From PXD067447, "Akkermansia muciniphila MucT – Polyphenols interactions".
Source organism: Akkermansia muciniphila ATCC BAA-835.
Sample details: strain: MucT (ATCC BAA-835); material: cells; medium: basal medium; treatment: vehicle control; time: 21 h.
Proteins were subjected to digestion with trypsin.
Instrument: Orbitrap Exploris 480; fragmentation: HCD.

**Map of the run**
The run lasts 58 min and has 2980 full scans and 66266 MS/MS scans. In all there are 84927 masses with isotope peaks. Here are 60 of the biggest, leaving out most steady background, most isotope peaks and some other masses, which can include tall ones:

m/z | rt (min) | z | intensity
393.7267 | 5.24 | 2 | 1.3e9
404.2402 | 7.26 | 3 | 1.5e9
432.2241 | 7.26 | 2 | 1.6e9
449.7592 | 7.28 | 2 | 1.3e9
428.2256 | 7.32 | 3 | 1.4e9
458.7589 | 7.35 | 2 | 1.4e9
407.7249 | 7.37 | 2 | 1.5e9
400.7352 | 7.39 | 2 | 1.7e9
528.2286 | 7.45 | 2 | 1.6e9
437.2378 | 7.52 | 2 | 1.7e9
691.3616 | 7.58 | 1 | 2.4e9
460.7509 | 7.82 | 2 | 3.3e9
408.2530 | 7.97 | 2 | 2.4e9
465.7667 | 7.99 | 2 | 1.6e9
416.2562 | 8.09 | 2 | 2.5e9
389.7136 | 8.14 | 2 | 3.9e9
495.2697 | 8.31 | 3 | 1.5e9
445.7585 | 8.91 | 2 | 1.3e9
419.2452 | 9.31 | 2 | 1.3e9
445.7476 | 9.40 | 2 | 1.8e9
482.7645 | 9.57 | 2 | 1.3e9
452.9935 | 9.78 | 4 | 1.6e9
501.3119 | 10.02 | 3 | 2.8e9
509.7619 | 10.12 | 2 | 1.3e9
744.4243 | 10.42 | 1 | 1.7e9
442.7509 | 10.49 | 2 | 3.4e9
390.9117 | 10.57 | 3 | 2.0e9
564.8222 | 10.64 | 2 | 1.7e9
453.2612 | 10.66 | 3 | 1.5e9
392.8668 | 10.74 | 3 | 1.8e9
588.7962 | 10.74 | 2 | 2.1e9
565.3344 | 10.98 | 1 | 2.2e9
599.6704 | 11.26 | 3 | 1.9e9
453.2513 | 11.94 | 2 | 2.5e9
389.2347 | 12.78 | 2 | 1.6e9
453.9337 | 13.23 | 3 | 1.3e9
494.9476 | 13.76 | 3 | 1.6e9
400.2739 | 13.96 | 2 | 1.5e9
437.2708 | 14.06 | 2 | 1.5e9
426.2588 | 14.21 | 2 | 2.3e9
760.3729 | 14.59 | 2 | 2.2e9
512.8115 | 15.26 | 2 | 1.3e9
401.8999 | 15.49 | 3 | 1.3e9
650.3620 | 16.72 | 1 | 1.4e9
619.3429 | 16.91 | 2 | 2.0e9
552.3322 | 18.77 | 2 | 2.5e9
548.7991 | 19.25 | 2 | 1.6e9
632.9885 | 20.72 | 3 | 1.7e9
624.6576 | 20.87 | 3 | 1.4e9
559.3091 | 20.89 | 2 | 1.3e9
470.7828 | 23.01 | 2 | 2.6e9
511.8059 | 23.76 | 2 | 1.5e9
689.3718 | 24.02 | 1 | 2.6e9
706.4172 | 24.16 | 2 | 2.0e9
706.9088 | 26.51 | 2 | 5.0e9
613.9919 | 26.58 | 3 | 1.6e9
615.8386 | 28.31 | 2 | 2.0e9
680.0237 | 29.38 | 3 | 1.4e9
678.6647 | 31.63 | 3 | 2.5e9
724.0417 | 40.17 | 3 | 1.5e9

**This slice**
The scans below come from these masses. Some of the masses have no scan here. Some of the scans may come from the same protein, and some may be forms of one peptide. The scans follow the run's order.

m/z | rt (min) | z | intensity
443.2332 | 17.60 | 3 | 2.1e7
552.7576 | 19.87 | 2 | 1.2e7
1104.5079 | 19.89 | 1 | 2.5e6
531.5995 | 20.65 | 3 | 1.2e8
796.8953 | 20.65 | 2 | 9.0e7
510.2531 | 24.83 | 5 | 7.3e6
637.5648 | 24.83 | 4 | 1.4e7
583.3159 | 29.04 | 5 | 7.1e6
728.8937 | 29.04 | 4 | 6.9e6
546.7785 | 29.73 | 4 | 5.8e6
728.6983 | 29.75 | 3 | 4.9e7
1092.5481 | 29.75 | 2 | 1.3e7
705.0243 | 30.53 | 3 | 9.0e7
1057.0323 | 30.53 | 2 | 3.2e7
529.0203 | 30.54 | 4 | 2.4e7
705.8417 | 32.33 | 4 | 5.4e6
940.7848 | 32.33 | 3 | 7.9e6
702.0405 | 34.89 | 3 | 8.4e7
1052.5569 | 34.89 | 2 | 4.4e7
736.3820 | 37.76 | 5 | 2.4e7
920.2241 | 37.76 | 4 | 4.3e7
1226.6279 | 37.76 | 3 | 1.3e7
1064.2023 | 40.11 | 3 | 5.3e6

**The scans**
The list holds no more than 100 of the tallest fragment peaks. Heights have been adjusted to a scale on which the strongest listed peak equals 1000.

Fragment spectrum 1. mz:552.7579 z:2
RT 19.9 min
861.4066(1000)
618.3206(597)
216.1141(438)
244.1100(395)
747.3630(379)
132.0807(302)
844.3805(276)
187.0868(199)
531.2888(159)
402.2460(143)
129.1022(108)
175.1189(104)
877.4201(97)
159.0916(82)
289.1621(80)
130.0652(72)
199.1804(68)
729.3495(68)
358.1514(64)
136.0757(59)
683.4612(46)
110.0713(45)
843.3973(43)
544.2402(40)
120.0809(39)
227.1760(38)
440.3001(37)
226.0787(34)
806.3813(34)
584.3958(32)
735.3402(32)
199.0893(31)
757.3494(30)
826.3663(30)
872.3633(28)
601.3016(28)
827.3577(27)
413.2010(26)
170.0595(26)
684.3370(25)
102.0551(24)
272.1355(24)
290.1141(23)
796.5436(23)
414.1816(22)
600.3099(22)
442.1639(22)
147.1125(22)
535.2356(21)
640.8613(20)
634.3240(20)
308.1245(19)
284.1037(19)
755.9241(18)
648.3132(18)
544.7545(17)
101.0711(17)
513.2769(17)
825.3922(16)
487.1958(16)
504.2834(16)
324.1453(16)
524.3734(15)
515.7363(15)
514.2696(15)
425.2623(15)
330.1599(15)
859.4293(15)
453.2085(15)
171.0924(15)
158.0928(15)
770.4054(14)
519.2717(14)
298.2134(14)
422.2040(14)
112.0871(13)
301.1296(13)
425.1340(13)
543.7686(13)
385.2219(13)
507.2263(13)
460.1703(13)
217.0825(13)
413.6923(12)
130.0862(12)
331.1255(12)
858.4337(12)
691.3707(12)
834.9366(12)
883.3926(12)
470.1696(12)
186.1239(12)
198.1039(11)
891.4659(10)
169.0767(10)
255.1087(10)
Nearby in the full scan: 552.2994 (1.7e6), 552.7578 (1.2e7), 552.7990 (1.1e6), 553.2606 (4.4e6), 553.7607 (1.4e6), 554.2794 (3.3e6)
Candidate peptides:
#1 GWNESELNR (prob. 0.99)
Interpreted peaks: 861.4066 [y7], 618.3206 [y5], 216.1141 [a2], 244.1100 [b2], 747.3630 [y6], 844.3805 [y7-NH3], 531.2888 [y4], 402.2460 [y3], 175.1189 [y1], 159.0916 [imm. W], 289.1621 [y2], 729.3495 [y6-H2O], 358.1514 [b3], 843.3973 [y7-H2O], 544.2402 [precursor-NH3²⁺], 102.0551 [imm. E], 272.1355 [y2-NH3], 600.3099 [y5-H2O], 513.2769 [y4-H2O], 487.1958 [b4], 515.7363 [y8-NH3²⁺], 330.1599 [a3], 158.0928 [y1-NH3], 422.2040 [y7-H2O²⁺], 112.0871 [imm. R-NH3], 301.1296 [internal-WN], 385.2219 [y3-NH3], 460.1703 [internal-NESE], 217.0825 [internal-ES], 331.1255 [internal-NES], 470.1696 [b4-NH3]

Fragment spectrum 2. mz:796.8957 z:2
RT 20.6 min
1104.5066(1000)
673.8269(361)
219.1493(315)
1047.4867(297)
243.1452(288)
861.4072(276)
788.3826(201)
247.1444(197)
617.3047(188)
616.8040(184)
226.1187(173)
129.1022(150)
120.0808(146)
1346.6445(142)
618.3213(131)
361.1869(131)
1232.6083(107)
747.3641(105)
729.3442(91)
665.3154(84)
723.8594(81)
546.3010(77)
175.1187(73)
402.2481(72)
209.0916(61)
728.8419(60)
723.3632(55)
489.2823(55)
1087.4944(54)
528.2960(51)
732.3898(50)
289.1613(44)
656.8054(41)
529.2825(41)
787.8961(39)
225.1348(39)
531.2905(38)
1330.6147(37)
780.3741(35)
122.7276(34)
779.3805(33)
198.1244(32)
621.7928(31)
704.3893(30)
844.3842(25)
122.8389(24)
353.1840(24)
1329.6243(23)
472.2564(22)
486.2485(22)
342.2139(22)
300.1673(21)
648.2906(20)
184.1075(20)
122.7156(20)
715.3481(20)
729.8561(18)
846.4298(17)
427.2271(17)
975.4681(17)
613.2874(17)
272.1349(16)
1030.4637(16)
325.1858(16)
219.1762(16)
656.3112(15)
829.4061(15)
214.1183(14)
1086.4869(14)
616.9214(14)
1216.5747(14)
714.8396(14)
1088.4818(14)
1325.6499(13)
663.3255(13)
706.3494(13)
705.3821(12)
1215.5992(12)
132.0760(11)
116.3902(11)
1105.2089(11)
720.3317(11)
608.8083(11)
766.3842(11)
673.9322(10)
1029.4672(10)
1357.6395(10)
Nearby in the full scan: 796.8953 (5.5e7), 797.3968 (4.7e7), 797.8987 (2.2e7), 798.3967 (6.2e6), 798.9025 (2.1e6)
Compared with scan 1, this peptide measures about 488.28 Da heavier. Recurring here: that scan's y1, y2, y3, y4, y5, y6 and y7. Moved by the same mass: that scan's b2 to 732.3898 (b6 here), b3 to 846.4298 (b7 here), b4 to 975.4681 (b8 here).
Candidate peptides:
#1 FVNKGWNESELNR (prob. 0.99)
Interpreted peaks: 1104.5066 [y9], 673.8269 [y11²⁺], 219.1493 [a2], 1047.4867 [y8], 243.1452 [internal-NK], 861.4072 [y7], 788.3826 [precursor-NH3²⁺], 247.1444 [b2], 617.3047 [y10²⁺ isotope], 616.8040 [y10²⁺], 120.0808 [imm. F], 1346.6445 [y11], 618.3213 [y5], 361.1869 [b3], 1232.6083 [y10], 747.3641 [y6], 665.3154 [y11-NH3²⁺], 723.8594 [y12²⁺ isotope], 546.3010 [b5], 175.1187 [y1], 402.2481 [y3], 723.3632 [y12²⁺], 489.2823 [b4], 528.2960 [b5-H2O], 732.3898 [b6], 289.1613 [y2], 529.2825 [b5-NH3], 787.8961 [precursor-H2O²⁺], 531.2905 [y4], 704.3893 [a6], 844.3842 [y7-NH3], 1329.6243 [y11-NH3], 472.2564 [b4-NH3], 486.2485 [internal-NKGW], 342.2139 [internal-VNK], 300.1673 [internal-NKG], 846.4298 [b7], 975.4681 [b8], 272.1349 [y2-NH3], 1030.4637 [y8-NH3], 829.4061 [b7-NH3], 214.1183 [internal-VN], 1086.4869 [y9-H2O], 714.8396 [y12-NH3²⁺], 1029.4672 [y8-H2O]

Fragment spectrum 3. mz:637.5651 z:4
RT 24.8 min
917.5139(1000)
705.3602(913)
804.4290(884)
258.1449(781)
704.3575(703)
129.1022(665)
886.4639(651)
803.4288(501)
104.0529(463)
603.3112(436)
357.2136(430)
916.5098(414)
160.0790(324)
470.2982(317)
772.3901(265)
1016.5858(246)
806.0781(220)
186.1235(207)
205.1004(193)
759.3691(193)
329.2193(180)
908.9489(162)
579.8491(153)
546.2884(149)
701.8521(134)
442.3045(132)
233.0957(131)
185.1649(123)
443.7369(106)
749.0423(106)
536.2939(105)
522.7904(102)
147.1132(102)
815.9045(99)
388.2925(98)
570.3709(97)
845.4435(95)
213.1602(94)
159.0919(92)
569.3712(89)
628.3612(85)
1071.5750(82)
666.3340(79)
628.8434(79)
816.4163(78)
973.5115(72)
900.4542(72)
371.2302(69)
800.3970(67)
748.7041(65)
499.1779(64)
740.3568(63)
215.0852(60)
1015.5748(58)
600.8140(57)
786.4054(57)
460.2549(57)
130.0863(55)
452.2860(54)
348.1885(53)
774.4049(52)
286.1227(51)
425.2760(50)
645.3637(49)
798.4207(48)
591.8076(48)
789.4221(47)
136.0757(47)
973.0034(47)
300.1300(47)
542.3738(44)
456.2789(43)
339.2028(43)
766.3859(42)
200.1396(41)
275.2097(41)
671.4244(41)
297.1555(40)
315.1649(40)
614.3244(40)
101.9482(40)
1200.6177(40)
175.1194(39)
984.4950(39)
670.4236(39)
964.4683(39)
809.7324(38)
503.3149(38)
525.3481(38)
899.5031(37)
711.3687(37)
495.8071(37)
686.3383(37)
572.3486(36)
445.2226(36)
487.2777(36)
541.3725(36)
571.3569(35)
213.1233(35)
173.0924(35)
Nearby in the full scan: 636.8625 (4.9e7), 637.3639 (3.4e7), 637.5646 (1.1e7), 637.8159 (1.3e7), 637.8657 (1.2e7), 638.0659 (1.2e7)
Candidate peptides:
#1 MTANNAKWLDAMEGKPGNDDLKK (prob. 0.99)
Interpreted peaks: 129.1022 [y1-H2O], 886.4639 [y8], 104.0529 [imm. M], 357.2136 [internal-DLK], 772.3901 [y21³⁺], 806.0781 [y22³⁺], 205.1004 [a2], 759.3691 [y14²⁺], 908.9489 [y16²⁺], 701.8521 [y13²⁺], 233.0957 [b2], 443.7369 [y8²⁺], 749.0423 [y20³⁺ isotope], 536.2939 [y10²⁺], 147.1132 [y1], 815.9045 [y15²⁺], 388.2925 [y3], 159.0919 [imm. W], 1071.5750 [y10], 666.3340 [y12²⁺], 973.5115 [y17²⁺ isotope], 748.7041 [y20³⁺], 499.1779 [internal-PGNDD], 215.0852 [b2-H2O], 600.8140 [y11²⁺], 130.0863 [y1-NH3], 286.1227 [b3-H2O], 591.8076 [y11-H2O²⁺], 789.4221 [y7], 973.0034 [y17²⁺], 300.1300 [internal-ANN], 275.2097 [y2], 297.1555 [internal-EGK-H2O], 315.1649 [internal-EGK], 1200.6177 [y11], 964.4683 [y17-NH3²⁺], 503.3149 [y4]

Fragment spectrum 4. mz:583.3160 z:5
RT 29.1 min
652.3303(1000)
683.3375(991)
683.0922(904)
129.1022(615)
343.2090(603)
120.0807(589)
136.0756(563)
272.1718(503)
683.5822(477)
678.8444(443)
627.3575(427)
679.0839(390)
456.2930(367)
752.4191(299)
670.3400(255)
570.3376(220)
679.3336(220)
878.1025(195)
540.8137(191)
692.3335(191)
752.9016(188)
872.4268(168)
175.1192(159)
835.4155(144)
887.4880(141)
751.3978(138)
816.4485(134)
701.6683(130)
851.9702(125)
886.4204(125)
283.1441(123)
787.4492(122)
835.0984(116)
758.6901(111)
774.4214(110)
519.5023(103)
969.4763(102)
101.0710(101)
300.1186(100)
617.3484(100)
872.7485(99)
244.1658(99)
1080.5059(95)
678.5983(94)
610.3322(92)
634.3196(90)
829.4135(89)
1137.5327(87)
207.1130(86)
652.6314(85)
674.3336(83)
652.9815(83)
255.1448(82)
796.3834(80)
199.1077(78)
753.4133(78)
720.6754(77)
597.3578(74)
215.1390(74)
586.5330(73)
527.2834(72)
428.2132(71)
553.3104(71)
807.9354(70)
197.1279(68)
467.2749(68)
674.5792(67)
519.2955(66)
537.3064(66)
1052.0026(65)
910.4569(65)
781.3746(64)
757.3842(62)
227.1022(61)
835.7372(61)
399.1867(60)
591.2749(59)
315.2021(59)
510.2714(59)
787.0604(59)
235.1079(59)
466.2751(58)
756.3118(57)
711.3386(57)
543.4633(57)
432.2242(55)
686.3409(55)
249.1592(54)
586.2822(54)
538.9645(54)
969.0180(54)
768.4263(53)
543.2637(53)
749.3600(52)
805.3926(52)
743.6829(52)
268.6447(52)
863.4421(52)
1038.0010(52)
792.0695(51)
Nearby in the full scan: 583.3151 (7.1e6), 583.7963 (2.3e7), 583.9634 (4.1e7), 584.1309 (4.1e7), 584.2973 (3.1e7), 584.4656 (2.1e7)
Candidate peptides:
#1 FYKAPQQLYAAQFYIPRTPAKDAPK (prob. 0.90)
Interpreted peaks: 129.1022 [y1-H2O], 120.0807 [imm. F], 136.0756 [imm. Y], 752.4191 [y13²⁺], 540.8137 [y10²⁺], 887.4880 [y16²⁺], 816.4485 [y14²⁺], 851.9702 [y15²⁺], 283.1441 [a2], 101.0710 [imm. Q], 244.1658 [y2], 597.3578 [y11²⁺], 807.9354 [y14-NH3²⁺], 315.2021 [y3], 510.2714 [b4], 432.2242 [b7²⁺], 969.0180 [y17²⁺], 863.4421 [b7]

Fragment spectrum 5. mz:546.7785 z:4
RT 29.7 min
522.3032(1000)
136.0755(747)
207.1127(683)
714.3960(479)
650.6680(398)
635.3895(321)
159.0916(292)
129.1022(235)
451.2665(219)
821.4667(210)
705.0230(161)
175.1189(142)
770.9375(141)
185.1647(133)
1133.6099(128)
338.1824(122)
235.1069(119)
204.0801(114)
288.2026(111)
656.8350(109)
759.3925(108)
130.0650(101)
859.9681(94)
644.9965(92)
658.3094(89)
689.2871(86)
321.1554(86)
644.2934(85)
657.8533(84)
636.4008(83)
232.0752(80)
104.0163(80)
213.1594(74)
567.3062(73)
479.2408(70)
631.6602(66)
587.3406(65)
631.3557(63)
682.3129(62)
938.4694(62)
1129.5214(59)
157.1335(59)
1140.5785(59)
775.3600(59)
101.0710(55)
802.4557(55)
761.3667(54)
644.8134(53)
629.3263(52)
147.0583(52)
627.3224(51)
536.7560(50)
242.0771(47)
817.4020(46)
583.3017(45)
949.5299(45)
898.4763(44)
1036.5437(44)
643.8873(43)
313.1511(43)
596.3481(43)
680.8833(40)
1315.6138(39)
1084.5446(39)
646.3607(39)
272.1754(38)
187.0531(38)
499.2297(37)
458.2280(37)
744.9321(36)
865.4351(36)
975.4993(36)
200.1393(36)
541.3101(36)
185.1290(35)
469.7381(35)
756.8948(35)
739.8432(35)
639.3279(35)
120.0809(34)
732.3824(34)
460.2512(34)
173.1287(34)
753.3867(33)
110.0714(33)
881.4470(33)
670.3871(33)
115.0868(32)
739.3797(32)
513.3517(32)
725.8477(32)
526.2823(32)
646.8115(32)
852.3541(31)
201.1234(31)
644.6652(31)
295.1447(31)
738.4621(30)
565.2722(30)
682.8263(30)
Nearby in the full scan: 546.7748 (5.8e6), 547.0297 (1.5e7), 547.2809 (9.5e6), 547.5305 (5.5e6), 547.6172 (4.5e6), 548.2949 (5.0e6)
Candidate peptides:
#1 AYGC[Propionamide]DDKVKPSQWLAIYR (prob. 0.85)
Interpreted peaks: 522.3032 [y4], 136.0755 [imm. Y], 207.1127 [a2], 650.6680 [y16³⁺], 635.3895 [y5], 159.0916 [imm. W], 451.2665 [y3], 821.4667 [y6], 705.0230 [y17³⁺], 175.1189 [y1], 1133.6099 [y9], 338.1824 [y2], 235.1069 [b2], 204.0801 [internal-GC[Propionamide]-CO], 859.9681 [y14²⁺], 321.1554 [y2-NH3], 232.0752 [internal-GC[Propionamide]], 567.3062 [y9²⁺], 631.6602 [y15³⁺], 631.3557 [y10²⁺], 682.3129 [b12²⁺], 938.4694 [y15-NH3²⁺], 157.1335 [internal-LA-CO], 775.3600 [b13²⁺], 101.0710 [imm. Q], 802.4557 [y13²⁺], 949.5299 [y7], 313.1511 [internal-PSQ], 680.8833 [y11²⁺], 499.2297 [internal-PSQW], 458.2280 [internal-DDKV], 744.9321 [y12²⁺], 975.4993 [y16²⁺], 185.1290 [internal-LA]

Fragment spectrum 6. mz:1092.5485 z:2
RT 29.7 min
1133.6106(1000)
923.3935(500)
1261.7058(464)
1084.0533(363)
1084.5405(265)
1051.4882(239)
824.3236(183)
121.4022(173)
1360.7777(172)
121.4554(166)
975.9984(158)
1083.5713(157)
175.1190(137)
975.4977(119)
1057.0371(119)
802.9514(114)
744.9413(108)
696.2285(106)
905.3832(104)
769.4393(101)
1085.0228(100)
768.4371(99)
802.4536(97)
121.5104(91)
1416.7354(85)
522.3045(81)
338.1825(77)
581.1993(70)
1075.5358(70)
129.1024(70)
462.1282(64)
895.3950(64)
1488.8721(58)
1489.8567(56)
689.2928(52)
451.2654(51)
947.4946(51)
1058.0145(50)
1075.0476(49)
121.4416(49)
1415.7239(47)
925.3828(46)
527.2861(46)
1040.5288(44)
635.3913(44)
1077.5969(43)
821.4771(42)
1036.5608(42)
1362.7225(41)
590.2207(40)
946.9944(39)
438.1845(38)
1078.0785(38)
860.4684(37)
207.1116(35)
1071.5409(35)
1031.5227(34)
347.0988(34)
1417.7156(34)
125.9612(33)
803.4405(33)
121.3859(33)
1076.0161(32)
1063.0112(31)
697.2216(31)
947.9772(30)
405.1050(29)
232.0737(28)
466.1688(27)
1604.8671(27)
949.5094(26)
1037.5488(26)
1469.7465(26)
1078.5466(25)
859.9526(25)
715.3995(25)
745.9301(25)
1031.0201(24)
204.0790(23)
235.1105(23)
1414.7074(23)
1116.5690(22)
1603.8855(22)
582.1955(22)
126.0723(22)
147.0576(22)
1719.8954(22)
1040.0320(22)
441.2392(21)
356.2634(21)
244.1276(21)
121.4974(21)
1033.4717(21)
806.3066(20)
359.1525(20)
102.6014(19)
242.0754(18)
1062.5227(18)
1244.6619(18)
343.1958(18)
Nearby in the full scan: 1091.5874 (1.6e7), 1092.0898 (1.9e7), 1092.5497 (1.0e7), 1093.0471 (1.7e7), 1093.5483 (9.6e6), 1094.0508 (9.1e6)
The same neutral mass as scan 5, at another charge and at about the same time. Recurring here: that scan's y4, y5, y6, y9, y12²⁺, y13²⁺, y14²⁺ and y16²⁺.
Candidate peptides:
#1 AYGC[Propionamide]DDKVKPSQWLAIYR (prob. 0.90)
Interpreted peaks: 1133.6106 [y9], 923.3935 [b8], 1261.7058 [y10], 1084.0533 [precursor-NH3²⁺], 1051.4882 [b9], 824.3236 [b7], 1360.7777 [y11], 975.9984 [y16²⁺ isotope], 175.1190 [y1], 975.4977 [y16²⁺], 1057.0371 [y17²⁺], 802.9514 [y13²⁺ isotope], 744.9413 [y12²⁺], 696.2285 [b6], 905.3832 [b8-H2O], 802.4536 [y13²⁺], 522.3045 [y4], 338.1825 [y2], 581.1993 [b5], 462.1282 [internal-GC[Propionamide]DD], 895.3950 [a8], 1488.8721 [y12], 451.2654 [y3], 947.4946 [y15²⁺ isotope], 635.3913 [y5], 821.4771 [y6], 1036.5608 [y8], 946.9944 [y15²⁺], 207.1116 [a2], 405.1050 [internal-C[Propionamide]DD], 232.0737 [internal-GC[Propionamide]], 466.1688 [b4], 859.9526 [y14²⁺], 204.0790 [internal-GC[Propionamide]-CO], 235.1105 [b2], 1116.5690 [y9-NH3], 1603.8855 [y13], 356.2634 [internal-KVK], 244.1276 [internal-DK], 1033.4717 [b9-H2O], 806.3066 [b7-H2O], 1244.6619 [y10-NH3], 343.1958 [internal-DKV]

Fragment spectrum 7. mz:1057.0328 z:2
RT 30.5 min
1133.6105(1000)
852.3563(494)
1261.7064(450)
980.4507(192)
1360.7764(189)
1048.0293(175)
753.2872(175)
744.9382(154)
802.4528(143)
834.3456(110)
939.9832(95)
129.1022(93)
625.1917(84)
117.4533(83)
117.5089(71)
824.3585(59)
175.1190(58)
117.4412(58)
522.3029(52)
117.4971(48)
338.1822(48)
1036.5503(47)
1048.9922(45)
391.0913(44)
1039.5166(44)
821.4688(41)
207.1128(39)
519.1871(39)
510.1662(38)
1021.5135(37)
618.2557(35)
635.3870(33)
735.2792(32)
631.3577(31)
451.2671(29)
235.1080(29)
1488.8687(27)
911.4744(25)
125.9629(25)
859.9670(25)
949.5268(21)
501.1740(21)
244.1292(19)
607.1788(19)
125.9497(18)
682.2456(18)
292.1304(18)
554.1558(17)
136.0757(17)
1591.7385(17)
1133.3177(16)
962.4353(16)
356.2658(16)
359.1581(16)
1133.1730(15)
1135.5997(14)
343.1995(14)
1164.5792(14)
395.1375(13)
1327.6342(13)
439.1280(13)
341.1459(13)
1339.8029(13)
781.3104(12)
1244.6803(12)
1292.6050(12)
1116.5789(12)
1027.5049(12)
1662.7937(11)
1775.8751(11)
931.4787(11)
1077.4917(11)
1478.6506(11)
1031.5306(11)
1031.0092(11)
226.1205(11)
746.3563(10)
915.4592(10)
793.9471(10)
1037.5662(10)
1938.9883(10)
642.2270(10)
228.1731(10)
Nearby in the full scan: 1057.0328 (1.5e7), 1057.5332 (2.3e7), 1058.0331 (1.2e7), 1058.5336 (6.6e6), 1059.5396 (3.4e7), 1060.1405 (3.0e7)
Relative to scan 6, the neutral mass is about 71.03 Da lighter. Shared peaks include scan 6's y8, y9, y10, y11, y12, y12²⁺, y13²⁺ and y14²⁺. Moved by the same mass: scan 6's b4 to 395.1375, b5 to 510.1662, b6 to 625.1917, b7 to 753.2872, b8 to 852.3563.
Candidate peptides:
#1 AYGCDDKVKPSQWLAIYR (prob. 0.99)
Interpreted peaks: 1133.6105 [y9], 852.3563 [b8], 1261.7064 [y10], 980.4507 [b9], 1360.7764 [y11], 1048.0293 [precursor-H2O²⁺], 753.2872 [b7], 744.9382 [y12²⁺], 802.4528 [y13²⁺], 834.3456 [b8-H2O], 939.9832 [y16²⁺], 625.1917 [b6], 824.3585 [a8], 175.1190 [y1], 522.3029 [y4], 338.1822 [y2], 1036.5503 [y8], 391.0913 [internal-GCDD], 821.4688 [y6], 207.1128 [a2], 510.1662 [b5], 1021.5135 [y17²⁺], 635.3870 [y5], 735.2792 [b7-H2O], 631.3577 [y10²⁺], 451.2671 [y3], 235.1080 [b2], 1488.8687 [y12], 911.4744 [y15²⁺], 859.9670 [y14²⁺], 949.5268 [y7], 244.1292 [internal-DK], 607.1788 [b6-H2O], 292.1304 [b3], 136.0757 [imm. Y], 962.4353 [b9-H2O], 356.2658 [internal-KVK], 359.1581 [internal-DDK], 343.1995 [internal-DKV], 395.1375 [b4], 439.1280 [internal-YGCD], 1244.6803 [y10-NH3], 1292.6050 [b12], 1116.5789 [y9-NH3], 1662.7937 [b15], 1775.8751 [b16], 228.1731 [internal-KV]

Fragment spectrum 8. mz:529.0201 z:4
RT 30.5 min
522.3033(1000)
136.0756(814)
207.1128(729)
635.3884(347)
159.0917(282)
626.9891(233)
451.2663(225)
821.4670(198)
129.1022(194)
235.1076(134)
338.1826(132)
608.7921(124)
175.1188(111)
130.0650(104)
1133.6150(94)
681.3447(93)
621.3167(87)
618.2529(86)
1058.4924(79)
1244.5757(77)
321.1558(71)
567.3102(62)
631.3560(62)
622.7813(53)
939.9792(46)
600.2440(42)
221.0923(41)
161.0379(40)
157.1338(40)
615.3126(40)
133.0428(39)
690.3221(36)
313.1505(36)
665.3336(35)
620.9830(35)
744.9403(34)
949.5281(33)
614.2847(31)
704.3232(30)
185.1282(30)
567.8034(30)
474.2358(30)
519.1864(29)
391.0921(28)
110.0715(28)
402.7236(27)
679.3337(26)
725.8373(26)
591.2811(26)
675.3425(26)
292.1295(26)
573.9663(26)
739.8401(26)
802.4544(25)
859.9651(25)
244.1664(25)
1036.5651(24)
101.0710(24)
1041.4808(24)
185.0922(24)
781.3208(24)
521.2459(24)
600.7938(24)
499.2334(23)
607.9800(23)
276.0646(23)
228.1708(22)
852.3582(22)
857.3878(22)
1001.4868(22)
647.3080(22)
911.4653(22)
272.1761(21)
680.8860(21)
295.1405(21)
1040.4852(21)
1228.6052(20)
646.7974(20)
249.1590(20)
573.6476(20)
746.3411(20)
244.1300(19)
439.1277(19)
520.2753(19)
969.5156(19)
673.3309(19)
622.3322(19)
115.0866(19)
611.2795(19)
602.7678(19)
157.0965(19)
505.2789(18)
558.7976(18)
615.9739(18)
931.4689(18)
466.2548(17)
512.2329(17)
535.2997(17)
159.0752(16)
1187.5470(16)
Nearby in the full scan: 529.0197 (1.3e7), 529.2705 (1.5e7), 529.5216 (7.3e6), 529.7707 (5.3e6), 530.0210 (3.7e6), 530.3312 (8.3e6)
Same neutral mass as scan 7, in a different charge state and at about the same time. The peaks in common include scan 7's y8, y9, y10²⁺, y12²⁺, y13²⁺, y14²⁺, y15²⁺ and y16²⁺.
Candidate peptides:
#1 AYGCDDKVKPSQWLAIYR (prob. 0.99)
Interpreted peaks: 522.3033 [y4], 136.0756 [imm. Y], 207.1128 [a2], 635.3884 [y5], 159.0917 [imm. W], 626.9891 [y16³⁺], 451.2663 [y3], 821.4670 [y6], 235.1076 [b2], 338.1826 [y2], 175.1188 [y1], 1133.6150 [y9], 681.3447 [y17³⁺], 321.1558 [y2-NH3], 567.3102 [y9²⁺], 631.3560 [y10²⁺], 939.9792 [y16²⁺], 221.0923 [internal-YG], 161.0379 [internal-GC], 157.1338 [internal-LA-CO], 133.0428 [internal-GC-CO], 313.1505 [internal-PSQ], 744.9403 [y12²⁺], 949.5281 [y7], 185.1282 [internal-LA], 391.0921 [internal-GCDD], 402.7236 [y6-NH3²⁺], 292.1295 [b3], 739.8401 [b13²⁺], 802.4544 [y13²⁺], 859.9651 [y14²⁺], 1036.5651 [y8], 101.0710 [imm. Q], 185.0922 [internal-PS], 499.2334 [internal-PSQW], 607.9800 [y15³⁺], 276.0646 [internal-GCD], 228.1708 [internal-KV], 852.3582 [b8], 911.4653 [y15²⁺], 680.8860 [y11²⁺], 295.1405 [internal-PSQ-H2O], 646.7974 [b12²⁺], 573.6476 [y14³⁺], 244.1300 [internal-DK], 439.1277 [internal-YGCD], 157.0965 [internal-PS-CO], 505.2789 [y4-NH3], 558.7976 [y9-NH3²⁺], 931.4689 [y16-NH3²⁺], 535.2997 [y13³⁺]

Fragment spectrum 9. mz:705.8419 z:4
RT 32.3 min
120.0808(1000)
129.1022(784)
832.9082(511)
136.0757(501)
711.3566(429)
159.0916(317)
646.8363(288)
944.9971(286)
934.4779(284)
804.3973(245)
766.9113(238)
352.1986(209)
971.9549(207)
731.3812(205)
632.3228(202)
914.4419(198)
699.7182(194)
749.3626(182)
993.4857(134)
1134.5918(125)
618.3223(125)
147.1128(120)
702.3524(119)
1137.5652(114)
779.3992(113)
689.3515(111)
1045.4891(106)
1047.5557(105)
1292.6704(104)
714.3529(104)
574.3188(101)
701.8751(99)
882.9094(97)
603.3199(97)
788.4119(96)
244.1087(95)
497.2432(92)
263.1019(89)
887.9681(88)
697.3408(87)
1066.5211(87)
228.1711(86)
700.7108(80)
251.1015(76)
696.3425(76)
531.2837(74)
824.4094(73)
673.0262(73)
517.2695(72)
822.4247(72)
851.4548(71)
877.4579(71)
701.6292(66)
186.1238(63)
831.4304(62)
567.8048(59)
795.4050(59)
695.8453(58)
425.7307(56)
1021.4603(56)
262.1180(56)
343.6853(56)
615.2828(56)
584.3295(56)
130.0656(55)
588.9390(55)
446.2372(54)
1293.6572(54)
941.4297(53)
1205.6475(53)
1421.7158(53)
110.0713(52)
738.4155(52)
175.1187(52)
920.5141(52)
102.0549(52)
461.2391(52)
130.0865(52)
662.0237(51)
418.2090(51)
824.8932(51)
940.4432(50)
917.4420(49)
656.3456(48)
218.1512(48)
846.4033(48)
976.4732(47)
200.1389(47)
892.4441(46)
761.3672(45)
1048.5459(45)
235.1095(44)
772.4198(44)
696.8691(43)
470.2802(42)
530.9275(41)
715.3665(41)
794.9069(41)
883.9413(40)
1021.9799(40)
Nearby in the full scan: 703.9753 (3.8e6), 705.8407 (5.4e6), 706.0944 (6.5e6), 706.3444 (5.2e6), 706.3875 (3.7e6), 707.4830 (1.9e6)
Candidate peptides:
#1 FNKQNVFDYGWESASLGKMTANNAK (prob. 0.99)
Interpreted peaks: 120.0808 [imm. F], 129.1022 [y1-H2O], 832.9082 [y16²⁺], 136.0757 [imm. Y], 711.3566 [y14²⁺], 159.0916 [imm. W], 646.8363 [y13²⁺], 934.4779 [y9], 804.3973 [y15²⁺], 971.9549 [y18²⁺], 731.3812 [b6], 632.3228 [b5], 914.4419 [y17²⁺], 749.3626 [y7], 993.4857 [b8], 1134.5918 [y11], 618.3223 [y6], 147.1128 [y1], 702.3524 [y14-H2O²⁺], 1045.4891 [y19²⁺], 1047.5557 [y10], 1292.6704 [y13], 714.3529 [b6-NH3], 603.3199 [y12²⁺], 244.1087 [b2-H2O], 497.2432 [b8²⁺], 263.1019 [internal-FD], 517.2695 [y5], 877.4579 [y8], 186.1238 [internal-GK], 567.8048 [y11²⁺], 262.1180 [b2], 615.2828 [b5-NH3], 446.2372 [y4], 1205.6475 [y12], 1421.7158 [y14], 102.0549 [imm. E], 130.0865 [y1-NH3], 917.4420 [y9-NH3], 218.1512 [y2], 200.1389 [y2-H2O], 235.1095 [internal-FD-CO]
Probable second peptide in the scan: VKNIEPGLKAMFVDIGQEK, 3+, precursor 706.06. Ions: 228.1711 [b2], 461.2391 [y4], 574.3188 [y5], 689.3515 [y6], 738.4155 [b7], 788.4119 [y7], 1066.5211 [y9], 1137.5652 [y10]

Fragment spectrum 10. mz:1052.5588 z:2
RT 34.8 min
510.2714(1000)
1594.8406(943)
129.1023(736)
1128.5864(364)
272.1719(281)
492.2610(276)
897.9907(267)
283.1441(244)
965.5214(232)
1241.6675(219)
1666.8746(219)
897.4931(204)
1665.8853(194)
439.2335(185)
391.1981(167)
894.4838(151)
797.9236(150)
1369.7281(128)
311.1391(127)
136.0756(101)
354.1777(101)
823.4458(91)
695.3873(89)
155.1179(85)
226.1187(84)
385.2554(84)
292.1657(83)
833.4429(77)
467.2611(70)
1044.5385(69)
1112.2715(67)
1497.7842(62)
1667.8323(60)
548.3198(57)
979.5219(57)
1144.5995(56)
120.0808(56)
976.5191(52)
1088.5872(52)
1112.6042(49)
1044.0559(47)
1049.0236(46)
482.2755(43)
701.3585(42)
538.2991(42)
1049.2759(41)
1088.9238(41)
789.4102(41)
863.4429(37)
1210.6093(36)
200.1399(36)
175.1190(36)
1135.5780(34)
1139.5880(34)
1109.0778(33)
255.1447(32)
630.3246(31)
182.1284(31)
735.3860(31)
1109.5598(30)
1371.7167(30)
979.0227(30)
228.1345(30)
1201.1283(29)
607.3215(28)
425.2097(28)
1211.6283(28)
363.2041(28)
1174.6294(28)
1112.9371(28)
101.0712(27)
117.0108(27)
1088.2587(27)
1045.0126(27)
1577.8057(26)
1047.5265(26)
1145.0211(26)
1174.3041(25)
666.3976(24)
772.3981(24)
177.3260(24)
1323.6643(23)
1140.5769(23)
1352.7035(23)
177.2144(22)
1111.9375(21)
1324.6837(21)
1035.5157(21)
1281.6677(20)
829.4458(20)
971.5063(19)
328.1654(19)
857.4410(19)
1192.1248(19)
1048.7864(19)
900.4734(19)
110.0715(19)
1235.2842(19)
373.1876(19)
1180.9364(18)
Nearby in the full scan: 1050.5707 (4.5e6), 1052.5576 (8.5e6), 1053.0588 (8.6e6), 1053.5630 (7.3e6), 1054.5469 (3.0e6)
Candidate peptides:
#1 FYKAPQQLYAAQFYIPR (prob. 0.99)
Interpreted peaks: 510.2714 [b4], 1594.8406 [y13], 1128.5864 [y9], 272.1719 [y2], 492.2610 [b4-H2O], 897.9907 [y15²⁺ isotope], 283.1441 [a2], 965.5214 [y8], 1241.6675 [y10], 1666.8746 [y14 isotope], 897.4931 [y15²⁺], 1665.8853 [y14], 439.2335 [b3], 894.4838 [y7], 797.9236 [y13²⁺], 1369.7281 [y11], 311.1391 [b2], 136.0756 [imm. Y], 354.1777 [internal-PQQ], 823.4458 [y6], 695.3873 [y5], 226.1187 [internal-PQ], 385.2554 [y3], 292.1657 [internal-YK], 833.4429 [y14²⁺], 467.2611 [internal-PQQL], 1497.7842 [y12], 548.3198 [y4], 979.5219 [y16²⁺ isotope], 120.0808 [imm. F], 976.5191 [b8], 482.2755 [a4], 701.3585 [internal-PQQLYA], 789.4102 [y13-NH3²⁺], 863.4429 [b7], 200.1399 [internal-KA], 175.1190 [y1], 1139.5880 [b9], 255.1447 [y2-NH3], 630.3246 [internal-PQQLY], 735.3860 [b6], 979.0227 [y16²⁺], 607.3215 [b5], 363.2041 [internal-YKA], 101.0712 [imm. Q], 1577.8057 [y13-NH3], 1352.7035 [y11-NH3], 1281.6677 [b11]

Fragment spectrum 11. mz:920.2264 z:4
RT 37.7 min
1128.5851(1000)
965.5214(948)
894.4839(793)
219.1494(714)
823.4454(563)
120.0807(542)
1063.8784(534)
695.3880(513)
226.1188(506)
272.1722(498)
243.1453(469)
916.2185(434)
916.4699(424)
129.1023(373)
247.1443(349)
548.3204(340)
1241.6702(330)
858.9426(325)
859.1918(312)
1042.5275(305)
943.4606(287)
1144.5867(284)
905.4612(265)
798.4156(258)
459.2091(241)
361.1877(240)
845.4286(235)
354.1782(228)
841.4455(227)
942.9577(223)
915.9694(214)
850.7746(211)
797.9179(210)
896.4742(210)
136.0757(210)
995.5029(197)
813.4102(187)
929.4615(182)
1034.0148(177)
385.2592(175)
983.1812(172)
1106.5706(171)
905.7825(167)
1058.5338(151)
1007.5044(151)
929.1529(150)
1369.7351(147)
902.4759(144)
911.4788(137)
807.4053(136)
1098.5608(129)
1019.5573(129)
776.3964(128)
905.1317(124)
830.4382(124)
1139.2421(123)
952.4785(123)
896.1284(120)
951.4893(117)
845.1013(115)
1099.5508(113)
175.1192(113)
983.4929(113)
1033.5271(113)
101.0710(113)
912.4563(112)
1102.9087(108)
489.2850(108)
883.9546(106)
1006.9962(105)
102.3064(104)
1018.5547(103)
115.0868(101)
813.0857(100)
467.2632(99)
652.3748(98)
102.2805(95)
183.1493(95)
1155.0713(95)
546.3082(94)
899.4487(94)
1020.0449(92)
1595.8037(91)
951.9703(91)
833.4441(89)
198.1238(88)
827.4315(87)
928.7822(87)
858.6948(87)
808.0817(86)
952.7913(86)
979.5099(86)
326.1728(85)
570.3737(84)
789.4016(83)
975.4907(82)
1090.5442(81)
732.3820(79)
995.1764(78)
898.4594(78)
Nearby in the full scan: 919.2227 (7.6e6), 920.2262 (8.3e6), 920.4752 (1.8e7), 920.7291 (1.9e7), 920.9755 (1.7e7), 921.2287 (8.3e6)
Against scan 10, this peptide measures about 1573.77 Da heavier. Recurring here: that scan's y6, y7, y8, y9, y10, y11, y13²⁺ and y14²⁺.
Candidate peptides:
#1 FVNKGWNESELNRFYKAPQQLYAAQFYIPR (prob. 0.99)
Interpreted peaks: 1128.5851 [y9], 965.5214 [y8], 894.4839 [y7], 219.1494 [a2], 823.4454 [y6], 120.0807 [imm. F], 1063.8784 [y26³⁺], 695.3880 [y5], 226.1188 [internal-PQ], 272.1722 [y2], 243.1453 [internal-NK], 916.2185 [precursor-NH3⁴⁺ isotope], 916.4699 [precursor-NH3⁴⁺ 2nd isotope], 247.1443 [b2], 548.3204 [y4], 1241.6702 [y10], 858.9426 [y28⁴⁺ isotope], 859.1918 [y28⁴⁺ 2nd isotope], 1042.5275 [b17²⁺], 943.4606 [b15²⁺ isotope], 1144.5867 [y28³⁺], 905.4612 [b22³⁺ isotope], 798.4156 [y13²⁺ isotope], 459.2091 [internal-ESEL], 361.1877 [b3], 354.1782 [internal-PQQ], 942.9577 [b15²⁺], 915.9694 [precursor-NH3⁴⁺], 850.7746 [b21³⁺], 797.9179 [y13²⁺], 136.0757 [imm. Y], 995.5029 [b25³⁺ isotope], 1034.0148 [b17-NH3²⁺], 385.2592 [y3], 1106.5706 [y27³⁺], 1007.5044 [b16²⁺ isotope], 1369.7351 [y11], 1098.5608 [b27³⁺], 905.1317 [b22³⁺], 952.4785 [b24³⁺], 175.1192 [y1], 1033.5271 [b17-H2O²⁺], 101.0710 [imm. Q], 489.2850 [b4], 1006.9962 [b16²⁺], 813.0857 [b20³⁺], 467.2632 [internal-PQQL], 1155.0713 [b19²⁺], 546.3082 [b5], 833.4441 [y14²⁺], 198.1238 [internal-PQ-CO], 858.6948 [y28⁴⁺], 789.4016 [y13-NH3²⁺], 732.3820 [b6], 995.1764 [b25³⁺]

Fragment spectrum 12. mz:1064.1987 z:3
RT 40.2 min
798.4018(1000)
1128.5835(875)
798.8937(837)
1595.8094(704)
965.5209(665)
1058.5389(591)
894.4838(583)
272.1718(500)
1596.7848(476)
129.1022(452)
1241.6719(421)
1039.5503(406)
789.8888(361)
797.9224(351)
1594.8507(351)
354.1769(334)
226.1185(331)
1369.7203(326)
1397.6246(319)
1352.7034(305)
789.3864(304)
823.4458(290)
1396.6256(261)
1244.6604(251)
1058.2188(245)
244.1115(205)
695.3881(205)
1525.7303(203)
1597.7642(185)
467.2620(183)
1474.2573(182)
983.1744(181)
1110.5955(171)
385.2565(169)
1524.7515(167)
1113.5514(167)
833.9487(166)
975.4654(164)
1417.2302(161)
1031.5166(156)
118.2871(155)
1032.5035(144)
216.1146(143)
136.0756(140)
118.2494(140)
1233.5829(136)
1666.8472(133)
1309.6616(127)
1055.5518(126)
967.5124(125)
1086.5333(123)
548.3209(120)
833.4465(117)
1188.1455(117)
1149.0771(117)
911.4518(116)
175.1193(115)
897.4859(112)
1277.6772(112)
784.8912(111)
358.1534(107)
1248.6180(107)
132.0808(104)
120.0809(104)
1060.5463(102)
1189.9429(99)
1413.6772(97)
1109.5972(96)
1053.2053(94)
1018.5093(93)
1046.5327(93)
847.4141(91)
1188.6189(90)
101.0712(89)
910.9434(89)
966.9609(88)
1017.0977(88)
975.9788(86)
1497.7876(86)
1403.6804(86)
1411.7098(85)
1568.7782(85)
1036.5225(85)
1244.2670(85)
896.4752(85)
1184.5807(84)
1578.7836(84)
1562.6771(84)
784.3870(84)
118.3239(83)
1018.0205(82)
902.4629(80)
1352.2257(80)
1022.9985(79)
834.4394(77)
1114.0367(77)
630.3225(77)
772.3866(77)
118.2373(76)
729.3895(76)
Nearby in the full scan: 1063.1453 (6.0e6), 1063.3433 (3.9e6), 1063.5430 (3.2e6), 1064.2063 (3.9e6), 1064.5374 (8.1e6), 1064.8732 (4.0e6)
Relative to scan 11, the neutral mass is about 487.30 Da lighter. Recurring here: scan 11's y6, y7, y8, y9, y10, y11, y13²⁺ and y14²⁺.
Candidate peptides:
#1 GWNESELN[Deamidated]RFYKAPQQLYAAQFYIPR (prob. 0.80)
Interpreted peaks: 1128.5835 [y9], 965.5209 [y8], 1058.5389 [precursor-NH3³⁺], 894.4838 [y7], 272.1718 [y2], 1241.6719 [y10], 797.9224 [y13²⁺], 1594.8507 [y13], 354.1769 [internal-PQQ], 226.1185 [internal-PQ], 1369.7203 [y11], 1397.6246 [b11], 1352.7034 [y22²⁺], 823.4458 [y6], 1244.6604 [y20²⁺], 244.1115 [b2], 695.3881 [y5], 1525.7303 [b12], 467.2620 [internal-PQQL], 1474.2573 [y24²⁺], 385.2565 [y3], 1113.5514 [b18²⁺], 833.9487 [y14²⁺ isotope], 975.4654 [b16²⁺], 1417.2302 [y23²⁺], 216.1146 [a2], 136.0756 [imm. Y], 548.3209 [y4], 833.4465 [y14²⁺], 175.1193 [y1], 897.4859 [y15²⁺], 358.1534 [b3], 1248.6180 [b21²⁺], 120.0809 [imm. F], 847.4141 [b14²⁺], 101.0712 [imm. Q], 966.9609 [b16-NH3²⁺], 1497.7876 [y12], 1403.6804 [b23²⁺], 1184.5807 [b20²⁺], 1022.9985 [b17-H2O²⁺], 630.3225 [internal-PQQLY]

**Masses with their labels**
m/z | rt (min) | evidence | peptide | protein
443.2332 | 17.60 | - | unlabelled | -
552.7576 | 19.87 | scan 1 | GWNESELNR | PA14 domain-containing protein (B2URI6)
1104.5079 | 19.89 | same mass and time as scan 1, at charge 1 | GWNESELNR | PA14 domain-containing protein (B2URI6)
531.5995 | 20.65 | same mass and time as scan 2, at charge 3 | FVNKGWNESELNR | PA14 domain-containing protein (B2URI6)
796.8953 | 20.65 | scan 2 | FVNKGWNESELNR | PA14 domain-containing protein (B2URI6)
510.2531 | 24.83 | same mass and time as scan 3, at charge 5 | MTANNAKWLDAMEGKPGNDDLKK | PA14 domain-containing protein (B2URI6)
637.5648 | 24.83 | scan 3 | MTANNAKWLDAMEGKPGNDDLKK | PA14 domain-containing protein (B2URI6)
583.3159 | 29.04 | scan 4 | FYKAPQQLYAAQFYIPRTPAKDAPK | PA14 domain-containing protein (B2URI6)
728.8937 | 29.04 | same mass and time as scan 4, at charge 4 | FYKAPQQLYAAQFYIPRTPAKDAPK | PA14 domain-containing protein (B2URI6)
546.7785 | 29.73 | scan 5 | AYGC[Propionamide]DDKVKPSQWLAIYR | PA14 domain-containing protein (B2URI6)
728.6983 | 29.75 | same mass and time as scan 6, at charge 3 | AYGC[Propionamide]DDKVKPSQWLAIYR | PA14 domain-containing protein (B2URI6)
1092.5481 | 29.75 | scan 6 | AYGC[Propionamide]DDKVKPSQWLAIYR | PA14 domain-containing protein (B2URI6)
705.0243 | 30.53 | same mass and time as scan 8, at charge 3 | AYGCDDKVKPSQWLAIYR | PA14 domain-containing protein (B2URI6)
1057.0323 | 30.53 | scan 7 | AYGCDDKVKPSQWLAIYR | PA14 domain-containing protein (B2URI6)
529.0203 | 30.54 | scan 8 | AYGCDDKVKPSQWLAIYR | PA14 domain-containing protein (B2URI6)
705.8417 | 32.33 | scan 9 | FNKQNVFDYGWESASLGKMTANNAK | PA14 domain-containing protein (B2URI6)
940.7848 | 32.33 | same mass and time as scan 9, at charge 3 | FNKQNVFDYGWESASLGKMTANNAK | PA14 domain-containing protein (B2URI6)
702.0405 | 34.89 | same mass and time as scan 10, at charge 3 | FYKAPQQLYAAQFYIPR | PA14 domain-containing protein (B2URI6)
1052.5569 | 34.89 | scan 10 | FYKAPQQLYAAQFYIPR | PA14 domain-containing protein (B2URI6)
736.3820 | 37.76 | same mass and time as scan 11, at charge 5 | FVNKGWNESELNRFYKAPQQLYAAQFYIPR | PA14 domain-containing protein (B2URI6)
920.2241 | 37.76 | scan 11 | FVNKGWNESELNRFYKAPQQLYAAQFYIPR | PA14 domain-containing protein (B2URI6)
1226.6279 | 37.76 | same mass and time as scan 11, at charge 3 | FVNKGWNESELNRFYKAPQQLYAAQFYIPR | PA14 domain-containing protein (B2URI6)
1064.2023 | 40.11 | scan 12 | GWNESELN[Deamidated]RFYKAPQQLYAAQFYIPR (uncertain) | PA14 domain-containing protein (B2URI6), if the peptide is right

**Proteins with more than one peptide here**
- Scans 1, 2, 3, 4, 5, 6, 7, 8, 9, 10 and 11: 8 peptides of PA14 domain-containing protein (Amuc_1246, B2URI6). These scans cover residues 180-235 and 260-300 of its 415 residues. Scan 12 may belong here too.